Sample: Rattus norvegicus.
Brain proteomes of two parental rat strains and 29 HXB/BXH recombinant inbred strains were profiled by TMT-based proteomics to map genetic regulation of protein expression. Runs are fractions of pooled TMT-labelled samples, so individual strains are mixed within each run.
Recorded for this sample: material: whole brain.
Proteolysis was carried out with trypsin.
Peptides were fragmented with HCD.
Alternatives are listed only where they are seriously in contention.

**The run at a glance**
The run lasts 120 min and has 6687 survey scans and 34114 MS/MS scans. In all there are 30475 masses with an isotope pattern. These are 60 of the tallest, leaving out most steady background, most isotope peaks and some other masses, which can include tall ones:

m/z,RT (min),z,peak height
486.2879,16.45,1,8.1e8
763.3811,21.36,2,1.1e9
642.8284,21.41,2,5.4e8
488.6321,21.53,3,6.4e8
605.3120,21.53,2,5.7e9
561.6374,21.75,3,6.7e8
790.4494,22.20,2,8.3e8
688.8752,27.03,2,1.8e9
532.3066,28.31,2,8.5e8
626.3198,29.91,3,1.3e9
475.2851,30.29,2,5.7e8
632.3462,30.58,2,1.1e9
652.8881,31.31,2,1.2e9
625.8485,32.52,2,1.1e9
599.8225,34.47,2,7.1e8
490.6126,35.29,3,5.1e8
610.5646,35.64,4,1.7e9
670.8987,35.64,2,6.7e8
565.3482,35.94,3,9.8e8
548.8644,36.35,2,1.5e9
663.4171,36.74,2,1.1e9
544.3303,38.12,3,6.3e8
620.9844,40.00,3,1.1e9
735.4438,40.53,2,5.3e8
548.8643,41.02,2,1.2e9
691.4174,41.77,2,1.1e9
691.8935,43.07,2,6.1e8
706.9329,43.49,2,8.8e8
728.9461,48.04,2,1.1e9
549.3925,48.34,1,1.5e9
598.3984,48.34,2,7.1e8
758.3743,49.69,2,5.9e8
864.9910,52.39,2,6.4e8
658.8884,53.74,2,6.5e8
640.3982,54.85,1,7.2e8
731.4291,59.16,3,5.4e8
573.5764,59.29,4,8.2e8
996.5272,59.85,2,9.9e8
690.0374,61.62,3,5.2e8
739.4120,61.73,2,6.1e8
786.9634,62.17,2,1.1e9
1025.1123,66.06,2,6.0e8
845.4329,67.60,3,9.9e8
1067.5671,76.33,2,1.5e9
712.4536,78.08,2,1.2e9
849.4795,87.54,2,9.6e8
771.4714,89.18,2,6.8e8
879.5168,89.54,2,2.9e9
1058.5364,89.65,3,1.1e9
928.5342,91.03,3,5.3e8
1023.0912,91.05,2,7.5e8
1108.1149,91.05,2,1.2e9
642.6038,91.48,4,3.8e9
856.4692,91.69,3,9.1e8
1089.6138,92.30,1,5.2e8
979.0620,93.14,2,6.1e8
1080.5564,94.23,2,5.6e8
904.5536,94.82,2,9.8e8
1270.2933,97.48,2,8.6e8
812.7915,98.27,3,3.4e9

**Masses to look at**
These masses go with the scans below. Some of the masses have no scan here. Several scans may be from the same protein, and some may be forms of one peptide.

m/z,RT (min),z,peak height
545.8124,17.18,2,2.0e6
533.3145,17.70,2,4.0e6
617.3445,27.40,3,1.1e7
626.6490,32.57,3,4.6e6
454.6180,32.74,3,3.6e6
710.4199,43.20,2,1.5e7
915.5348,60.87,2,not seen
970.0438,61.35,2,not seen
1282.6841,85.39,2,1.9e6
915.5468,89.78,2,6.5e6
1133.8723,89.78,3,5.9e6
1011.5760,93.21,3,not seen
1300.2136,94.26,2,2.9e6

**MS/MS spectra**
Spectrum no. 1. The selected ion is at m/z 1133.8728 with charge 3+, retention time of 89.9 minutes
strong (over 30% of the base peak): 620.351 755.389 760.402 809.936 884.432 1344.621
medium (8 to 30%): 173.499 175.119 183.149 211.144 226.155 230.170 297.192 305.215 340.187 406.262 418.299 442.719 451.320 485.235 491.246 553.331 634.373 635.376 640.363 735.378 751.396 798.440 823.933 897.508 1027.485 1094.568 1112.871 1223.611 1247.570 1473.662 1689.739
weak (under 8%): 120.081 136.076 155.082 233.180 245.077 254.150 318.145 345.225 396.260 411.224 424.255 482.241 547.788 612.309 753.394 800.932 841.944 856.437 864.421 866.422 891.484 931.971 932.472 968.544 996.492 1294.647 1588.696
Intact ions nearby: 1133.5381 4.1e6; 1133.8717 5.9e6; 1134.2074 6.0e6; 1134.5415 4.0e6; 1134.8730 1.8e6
Best match: [TMTpro]-TFSDEPLEAGM[Oxidation]IVTDEPGYYEDGAFGIR (near certain)
Identified fragments:
| m/z | ion |
|---|---|
| 120.08 | imm(F) |
| 136.08 | imm(Y) |
| 155.08 | PG internal |
| 175.12 | y1 |
| 183.15 | PL-CO internal |
| 211.14 | PL internal |
| 245.08 | DE internal |
| 305.22 | intact tag |
| 318.15 | PGY internal |
| 340.19 | EPL internal |
| 345.23 | y3 |
| 406.26 | b1 |
| 411.22 | PLEA internal |
| 553.33 | b2 |
| 620.35 | y6 |
| 640.36 | b3 |
| 735.38 | y7 |
| 755.39 | b4 |
| 856.44 | a5 |
| 864.42 | y8 |
| 866.42 | b5-H2O |
| 884.43 | b5 |
| 1027.49 | y9 |
| 1094.57 | b7 |
| 1223.61 | b8 |
| 1247.57 | y11 |
| 1294.65 | b9 |
| 1344.62 | y12 |
| 1473.66 | y13 |
| 1588.70 | y14 |
| 1689.74 | y15 |

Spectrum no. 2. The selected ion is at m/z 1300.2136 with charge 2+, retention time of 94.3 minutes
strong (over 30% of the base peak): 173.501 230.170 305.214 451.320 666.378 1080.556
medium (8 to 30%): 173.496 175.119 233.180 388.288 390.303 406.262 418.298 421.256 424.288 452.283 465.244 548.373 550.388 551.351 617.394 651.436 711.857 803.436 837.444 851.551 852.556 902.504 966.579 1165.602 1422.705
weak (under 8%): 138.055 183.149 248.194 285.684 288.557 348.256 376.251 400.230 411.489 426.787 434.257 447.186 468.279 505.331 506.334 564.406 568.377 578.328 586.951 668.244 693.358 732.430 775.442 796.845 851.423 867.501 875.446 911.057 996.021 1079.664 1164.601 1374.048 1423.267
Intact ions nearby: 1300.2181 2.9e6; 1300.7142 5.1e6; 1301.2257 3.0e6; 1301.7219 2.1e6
Best match: [TMTpro]-FVDHVFDEQVIDSLTVK[TMTpro] (near certain)
Identified fragments:
| m/z | ion |
|---|---|
| 305.21 | intact tag |
| 424.29 | a1 |
| 451.32 | y1 |
| 452.28 | b1 |
| 550.39 | y2 |
| 551.35 | b2 |
| 651.44 | y3 |
| 666.38 | b3 |
| 775.44 | a4 |
| 803.44 | b4 |
| 851.55 | y5 |
| 852.56 | y5 iso1 |
| 902.50 | b5 |
| 966.58 | y6 |
| 1079.66 | y7 |
| 1164.60 | b7 |
| 1165.60 | b7 iso1 |

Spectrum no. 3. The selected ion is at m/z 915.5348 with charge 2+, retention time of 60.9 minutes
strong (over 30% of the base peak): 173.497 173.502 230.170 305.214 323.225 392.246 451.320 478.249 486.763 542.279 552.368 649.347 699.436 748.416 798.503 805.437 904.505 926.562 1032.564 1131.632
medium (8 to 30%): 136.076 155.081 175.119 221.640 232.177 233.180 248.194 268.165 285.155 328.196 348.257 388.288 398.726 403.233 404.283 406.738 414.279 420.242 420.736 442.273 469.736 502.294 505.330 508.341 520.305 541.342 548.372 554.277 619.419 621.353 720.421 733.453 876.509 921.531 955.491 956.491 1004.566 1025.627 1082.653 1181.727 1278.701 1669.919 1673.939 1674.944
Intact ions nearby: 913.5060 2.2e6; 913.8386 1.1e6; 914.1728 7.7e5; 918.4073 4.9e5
Best match: [TMTpro]-SQEVGVQVFTK[TMTpro] (near certain)
Identified fragments:
| m/z | ion |
|---|---|
| 285.16 | GVQ internal |
| 305.21 | intact tag |
| 392.25 | b1 |
| 451.32 | y1 |
| 502.29 | b2-H2O |
| 520.31 | b2 |
| 552.37 | y2 |
| 621.35 | a3 |
| 649.35 | b3 |
| 699.44 | y3 |
| 720.42 | a4 |
| 748.42 | b4 |
| 798.50 | y4 |
| 805.44 | b5 |
| 876.51 | a6 |
| 904.51 | b6 |
| 926.56 | y5 |
| 1004.57 | a7 |
| 1025.63 | y6 |
| 1032.56 | b7 |
| 1082.65 | y7 |
| 1131.63 | b8 |
| 1181.73 | y8 |
| 1278.70 | b9 |

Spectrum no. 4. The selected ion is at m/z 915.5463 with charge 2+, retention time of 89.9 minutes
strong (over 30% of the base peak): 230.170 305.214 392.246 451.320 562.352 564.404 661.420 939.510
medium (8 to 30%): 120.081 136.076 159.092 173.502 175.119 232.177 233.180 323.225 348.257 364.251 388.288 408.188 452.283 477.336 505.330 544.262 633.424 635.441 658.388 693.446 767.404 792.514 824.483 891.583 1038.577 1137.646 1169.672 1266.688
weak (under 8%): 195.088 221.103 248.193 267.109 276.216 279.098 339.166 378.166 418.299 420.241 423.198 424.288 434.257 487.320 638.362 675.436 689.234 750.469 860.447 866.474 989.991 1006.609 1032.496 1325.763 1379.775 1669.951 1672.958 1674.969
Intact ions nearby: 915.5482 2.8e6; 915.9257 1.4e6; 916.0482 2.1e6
Best match: [TMTpro]-SIGVYDVVELK[TMTpro] (near certain)
Identified fragments:
| m/z | ion |
|---|---|
| 136.08 | imm(Y) |
| 279.10 | YD internal |
| 305.21 | intact tag |
| 364.25 | a1 |
| 378.17 | VYD internal |
| 392.25 | b1 |
| 451.32 | y1 |
| 477.34 | a2 |
| 487.32 | b2-H2O |
| 505.33 | b2 |
| 562.35 | b3 |
| 564.40 | y2 |
| 633.42 | a4 |
| 661.42 | b4 |
| 675.44 | y3-H2O |
| 693.45 | y3 |
| 792.51 | y4 |
| 824.48 | b5 |
| 891.58 | y5 |
| 939.51 | b6 |
| 1006.61 | y6 |
| 1038.58 | b7 |
| 1137.65 | b8 |
| 1169.67 | y7 |
| 1266.69 | b9 |
| 1325.76 | y9 |
| 1379.78 | b10 |

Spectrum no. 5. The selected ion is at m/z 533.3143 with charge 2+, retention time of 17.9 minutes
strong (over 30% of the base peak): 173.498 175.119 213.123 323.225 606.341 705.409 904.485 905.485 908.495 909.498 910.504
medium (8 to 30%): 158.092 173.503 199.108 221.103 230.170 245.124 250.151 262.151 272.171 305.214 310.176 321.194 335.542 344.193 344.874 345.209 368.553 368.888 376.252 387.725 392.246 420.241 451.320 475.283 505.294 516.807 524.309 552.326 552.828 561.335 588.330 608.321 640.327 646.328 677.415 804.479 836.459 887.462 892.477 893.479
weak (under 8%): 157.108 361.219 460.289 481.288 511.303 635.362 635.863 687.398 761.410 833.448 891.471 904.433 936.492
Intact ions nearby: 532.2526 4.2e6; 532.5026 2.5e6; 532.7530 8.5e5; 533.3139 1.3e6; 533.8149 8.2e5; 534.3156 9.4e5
Best match: [TMTpro]-AETVVSR (near certain)
Identified fragments:
| m/z | ion |
|---|---|
| 157.11 | y1-H2O |
| 158.09 | y1-NH3 |
| 175.12 | y1 |
| 245.12 | y2-NH3 |
| 262.15 | y2 |
| 305.21 | intact tag |
| 344.19 | y3-NH3 |
| 361.22 | y3 |
| 376.25 | b1 |
| 460.29 | y4 |
| 505.29 | b2 |
| 524.31 | parent-H2O^2 |
| 561.34 | y5 |
| 588.33 | b3-H2O |
| 606.34 | b3 |
| 677.42 | a4 |
| 687.40 | b4-H2O |
| 705.41 | b4 |
| 804.48 | b5 |

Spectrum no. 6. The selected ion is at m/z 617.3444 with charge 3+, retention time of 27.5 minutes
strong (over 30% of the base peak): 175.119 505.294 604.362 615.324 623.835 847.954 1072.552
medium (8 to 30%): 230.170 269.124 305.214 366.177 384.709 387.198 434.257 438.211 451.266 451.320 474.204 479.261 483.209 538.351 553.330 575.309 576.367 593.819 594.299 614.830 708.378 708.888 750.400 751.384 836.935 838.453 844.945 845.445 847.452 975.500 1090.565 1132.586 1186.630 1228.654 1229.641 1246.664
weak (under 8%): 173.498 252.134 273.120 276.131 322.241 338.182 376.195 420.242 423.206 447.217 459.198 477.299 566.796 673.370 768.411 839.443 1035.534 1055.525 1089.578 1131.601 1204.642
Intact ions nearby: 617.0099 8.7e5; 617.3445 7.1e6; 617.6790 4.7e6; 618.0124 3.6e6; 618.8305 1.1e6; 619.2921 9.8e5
Best match: [TMTpro]-EAVPPGNLPQRPDR (near certain)
Identified fragments:
| m/z | ion |
|---|---|
| 175.12 | y1 |
| 252.13 | PPG internal |
| 269.12 | PGN internal |
| 273.12 | y2-NH3 |
| 305.21 | intact tag |
| 366.18 | PPGN internal |
| 376.20 | y6-NH3^2 |
| 384.71 | y6^2 |
| 387.20 | y3 |
| 434.26 | b1 |
| 477.30 | a2 |
| 479.26 | PPGNL internal |
| 505.29 | b2 |
| 566.80 | y10-NH3^2 |
| 575.31 | y10^2 |
| 576.37 | a3 |
| 594.30 | PQRPD internal |
| 604.36 | b3 |
| 614.83 | y11-H2O^2 |
| 615.32 | y11-NH3^2 |
| 623.84 | y11^2 |
| 673.37 | y12^2 |
| 708.89 | y13^2 |
| 750.40 | y6-H2O |
| 751.38 | y6-NH3 |
| 768.41 | y6 |
| 838.45 | b13^2 |
| 1035.53 | y9-NH3 |
| 1131.60 | y10-H2O |
| 1132.59 | y10-NH3 |
| 1228.65 | y11-H2O |
| 1229.64 | y11-NH3 |
| 1246.66 | y11 |

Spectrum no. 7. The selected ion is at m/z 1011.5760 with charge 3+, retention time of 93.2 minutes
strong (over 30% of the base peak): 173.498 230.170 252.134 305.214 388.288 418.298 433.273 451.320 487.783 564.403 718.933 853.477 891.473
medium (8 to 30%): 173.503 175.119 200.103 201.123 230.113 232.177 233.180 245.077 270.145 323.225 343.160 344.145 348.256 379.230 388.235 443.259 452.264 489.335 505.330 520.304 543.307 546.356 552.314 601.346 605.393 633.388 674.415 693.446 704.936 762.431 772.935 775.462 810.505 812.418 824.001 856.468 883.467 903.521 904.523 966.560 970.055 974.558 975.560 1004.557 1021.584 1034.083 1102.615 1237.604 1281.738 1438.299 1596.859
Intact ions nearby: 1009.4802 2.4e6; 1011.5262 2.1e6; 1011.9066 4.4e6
Best match: [TMTpro]-QSLEELK[TMTpro]PIYEQIC[Carbamidomethyl]EIK[TMTpro] (near certain)
Identified fragments:
| m/z | ion |
|---|---|
| 305.21 | intact tag |
| 433.27 | b1 |
| 451.32 | y1 |
| 520.30 | b2 |
| 564.40 | y2 |
| 605.39 | a3 |
| 633.39 | b3 |
| 693.45 | y3 |
| 718.93 | b7^2 |
| 762.43 | b4 |
| 824.00 | b9^2 |
| 853.48 | y4 |
| 891.47 | b5 |
| 966.56 | y5 |
| 970.06 | b11^2 |
| 1004.56 | b6 |
| 1034.08 | b12^2 |
| 1596.86 | y10 |

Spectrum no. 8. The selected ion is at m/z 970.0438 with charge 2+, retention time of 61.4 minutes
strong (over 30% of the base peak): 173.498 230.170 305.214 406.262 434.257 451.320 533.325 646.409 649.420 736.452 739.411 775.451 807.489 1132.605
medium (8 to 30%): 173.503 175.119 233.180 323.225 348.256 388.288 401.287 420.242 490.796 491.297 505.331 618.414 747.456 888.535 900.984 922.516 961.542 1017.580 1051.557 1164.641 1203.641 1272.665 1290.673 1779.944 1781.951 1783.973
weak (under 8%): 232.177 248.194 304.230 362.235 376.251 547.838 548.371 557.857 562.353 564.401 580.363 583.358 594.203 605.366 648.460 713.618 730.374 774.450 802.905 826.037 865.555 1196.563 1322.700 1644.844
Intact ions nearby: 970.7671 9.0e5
Best match: [TMTpro]-EVIEIEDASPTK[TMTpro] (near certain)
Identified fragments:
| m/z | ion |
|---|---|
| 305.21 | intact tag |
| 406.26 | a1 |
| 434.26 | b1 |
| 451.32 | y1 |
| 505.33 | a2 |
| 533.33 | b2 |
| 618.41 | a3 |
| 646.41 | b3 |
| 649.42 | y3 |
| 736.45 | y4 |
| 747.46 | a4 |
| 775.45 | b4 |
| 807.49 | y5 |
| 888.54 | b5 |
| 922.52 | y6 |
| 961.54 | parent-NH3^2 |
| 1017.58 | b6 |
| 1051.56 | y7 |
| 1132.61 | b7 |
| 1164.64 | y8 |
| 1203.64 | b8 |
| 1272.67 | b9-H2O |
| 1290.67 | b9 |

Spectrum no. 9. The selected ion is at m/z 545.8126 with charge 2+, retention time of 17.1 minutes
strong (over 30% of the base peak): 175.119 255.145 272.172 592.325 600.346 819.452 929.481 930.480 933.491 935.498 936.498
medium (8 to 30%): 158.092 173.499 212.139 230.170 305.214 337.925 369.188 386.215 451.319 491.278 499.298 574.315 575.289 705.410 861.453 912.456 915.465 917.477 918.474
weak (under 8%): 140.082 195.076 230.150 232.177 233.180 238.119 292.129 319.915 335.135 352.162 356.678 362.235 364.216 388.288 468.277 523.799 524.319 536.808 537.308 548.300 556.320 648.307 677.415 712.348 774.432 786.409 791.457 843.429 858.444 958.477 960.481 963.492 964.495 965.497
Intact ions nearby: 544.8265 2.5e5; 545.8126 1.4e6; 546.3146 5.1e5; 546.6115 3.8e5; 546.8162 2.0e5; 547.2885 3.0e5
Best match: [TMTpro]-GETLNPR (near certain)
Identified fragments:
| m/z | ion |
|---|---|
| 158.09 | y1-NH3 |
| 175.12 | y1 |
| 255.15 | y2-NH3 |
| 272.17 | y2 |
| 305.21 | intact tag |
| 362.24 | b1 |
| 369.19 | y3-NH3 |
| 386.22 | y3 |
| 491.28 | b2 |
| 499.30 | y4 |
| 536.81 | parent-H2O^2 |
| 574.32 | b3-H2O |
| 592.33 | b3 |
| 600.35 | y5 |
| 677.42 | a4 |
| 705.41 | b4 |
| 791.46 | a5 |
| 819.45 | b5 |

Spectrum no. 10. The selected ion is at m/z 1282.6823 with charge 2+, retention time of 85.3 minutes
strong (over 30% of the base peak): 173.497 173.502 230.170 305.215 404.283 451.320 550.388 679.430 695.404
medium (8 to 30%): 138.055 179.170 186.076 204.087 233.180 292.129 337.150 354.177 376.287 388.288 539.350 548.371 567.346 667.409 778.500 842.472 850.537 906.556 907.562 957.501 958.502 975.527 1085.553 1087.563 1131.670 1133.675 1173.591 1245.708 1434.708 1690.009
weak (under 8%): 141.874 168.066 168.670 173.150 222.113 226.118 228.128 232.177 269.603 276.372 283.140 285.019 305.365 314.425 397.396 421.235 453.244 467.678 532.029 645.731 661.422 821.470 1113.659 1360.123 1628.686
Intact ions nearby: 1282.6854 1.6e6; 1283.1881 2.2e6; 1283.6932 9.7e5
Best match: [TMTpro]-VYQFDQSFNPQGAVEVK[TMTpro] (near certain)
Identified fragments:
| m/z | ion |
|---|---|
| 226.12 | PQ internal |
| 283.14 | PQG internal |
| 292.13 | YQ internal |
| 305.22 | intact tag |
| 354.18 | PQGA internal |
| 376.29 | a1 |
| 404.28 | b1 |
| 451.32 | y1 |
| 453.24 | PQGAV internal |
| 539.35 | a2 |
| 550.39 | y2 |
| 567.35 | b2 |
| 661.42 | y3-H2O |
| 667.41 | a3 |
| 679.43 | y3 |
| 695.40 | b3 |
| 778.50 | y4 |
| 842.47 | b4 |
| 906.56 | y6 |
| 907.56 | y6 iso1 |
| 957.50 | b5 |
| 958.50 | b5 iso1 |
| 1085.55 | b6 |
| 1113.66 | y8-H2O |
| 1131.67 | y8 |
| 1245.71 | y9 |

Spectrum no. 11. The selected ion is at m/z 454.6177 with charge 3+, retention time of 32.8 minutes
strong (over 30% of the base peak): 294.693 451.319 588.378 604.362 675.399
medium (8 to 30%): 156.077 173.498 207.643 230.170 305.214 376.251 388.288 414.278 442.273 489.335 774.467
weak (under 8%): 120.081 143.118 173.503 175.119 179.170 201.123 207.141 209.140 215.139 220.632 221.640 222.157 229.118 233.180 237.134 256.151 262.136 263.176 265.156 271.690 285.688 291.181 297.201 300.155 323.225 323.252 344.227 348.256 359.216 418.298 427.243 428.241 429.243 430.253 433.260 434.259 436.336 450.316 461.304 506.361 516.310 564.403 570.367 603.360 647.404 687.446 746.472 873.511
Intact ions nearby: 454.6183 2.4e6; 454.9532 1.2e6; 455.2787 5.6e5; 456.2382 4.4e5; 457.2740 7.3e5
Best match: [TMTpro]-ALDAVHK[TMTpro] (near certain)
Identified fragments:
| m/z | ion |
|---|---|
| 201.12 | LD-CO internal |
| 209.14 | VH-CO internal |
| 229.12 | LD internal |
| 237.13 | VH internal |
| 294.69 | y2^2 |
| 300.16 | LDA internal |
| 305.21 | intact tag |
| 344.23 | y3^2 |
| 348.26 | a1 |
| 376.25 | b1 |
| 451.32 | y1 |
| 489.34 | b2 |
| 570.37 | y2-H2O |
| 588.38 | y2 |
| 604.36 | b3 |
| 647.40 | a4 |
| 675.40 | b4 |
| 687.45 | y3 |
| 746.47 | a5 |
| 774.47 | b5 |
| 873.51 | y5 |

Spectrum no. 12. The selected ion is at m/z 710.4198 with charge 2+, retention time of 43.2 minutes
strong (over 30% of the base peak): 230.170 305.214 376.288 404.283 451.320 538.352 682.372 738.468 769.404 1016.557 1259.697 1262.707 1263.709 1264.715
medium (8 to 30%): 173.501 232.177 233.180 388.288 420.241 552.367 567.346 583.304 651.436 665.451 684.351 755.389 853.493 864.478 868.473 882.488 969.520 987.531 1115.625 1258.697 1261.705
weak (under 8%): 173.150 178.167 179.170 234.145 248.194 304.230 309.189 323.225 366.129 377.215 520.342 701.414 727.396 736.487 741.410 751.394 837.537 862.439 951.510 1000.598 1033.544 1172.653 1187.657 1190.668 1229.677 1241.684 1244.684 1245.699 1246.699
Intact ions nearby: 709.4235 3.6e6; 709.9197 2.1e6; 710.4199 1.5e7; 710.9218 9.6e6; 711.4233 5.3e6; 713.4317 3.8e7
Best match: [TMTpro]-DYTALTK[TMTpro] (near certain)
Identified fragments:
| m/z | ion |
|---|---|
| 305.21 | intact tag |
| 420.24 | b1 |
| 451.32 | y1 |
| 552.37 | y2 |
| 583.30 | b2 |
| 665.45 | y3 |
| 684.35 | b3 |
| 701.41 | parent-H2O^2 |
| 727.40 | a4 |
| 736.49 | y4 |
| 755.39 | b4 |
| 837.54 | y5 |
| 868.47 | b5 |
| 951.51 | b6-H2O |
| 969.52 | b6 |
| 1000.60 | y6 |

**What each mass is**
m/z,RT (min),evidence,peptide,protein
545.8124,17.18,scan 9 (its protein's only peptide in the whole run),[TMTpro]-GETLNPR,Retinol dehydrogenase 13 (A0A8I6AG15) (rests on one peptide)
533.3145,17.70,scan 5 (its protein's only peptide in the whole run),[TMTpro]-AETVVSR,Luzp1 (rests on one peptide)
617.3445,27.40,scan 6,[TMTpro]-EAVPPGNLPQRPDR,Lrrc7
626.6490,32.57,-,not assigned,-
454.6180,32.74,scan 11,[TMTpro]-ALDAVHK[TMTpro],Atrx
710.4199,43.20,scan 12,[TMTpro]-DYTALTK[TMTpro],Atrx
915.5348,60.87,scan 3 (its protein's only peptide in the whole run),[TMTpro]-SQEVGVQVFTK[TMTpro],Tgfbrap1 (rests on one peptide)
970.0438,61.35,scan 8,[TMTpro]-EVIEIEDASPTK[TMTpro],Atrx
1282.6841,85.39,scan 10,[TMTpro]-VYQFDQSFNPQGAVEVK[TMTpro],Lrrc7
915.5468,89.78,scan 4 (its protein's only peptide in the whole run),[TMTpro]-SIGVYDVVELK[TMTpro],Cpsf7 (rests on one peptide)
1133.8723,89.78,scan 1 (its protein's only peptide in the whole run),[TMTpro]-TFSDEPLEAGM[Oxidation]IVTDEPGYYEDGAFGIR,Xpnpep1 (rests on one peptide)
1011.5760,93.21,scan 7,[TMTpro]-QSLEELK[TMTpro]PIYEQIC[Carbamidomethyl]EIK[TMTpro],Diras2
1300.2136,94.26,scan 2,[TMTpro]-FVDHVFDEQVIDSLTVK[TMTpro],Rpn1

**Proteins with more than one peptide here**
- Scans 6 and 10: 2 peptides of Leucine-rich repeat-containing protein 7 (Lrrc7, P70587). These scans cover residues 744-757 and 1027-1043 of its 1490 residues.
- Scans 8, 11 and 12: 3 peptides of Transcriptional regulator ATRX (Atrx, A0A8I6GFB1). These scans cover residues 418-424, 1497-1508 and 1797-1803 of its 2471 residues.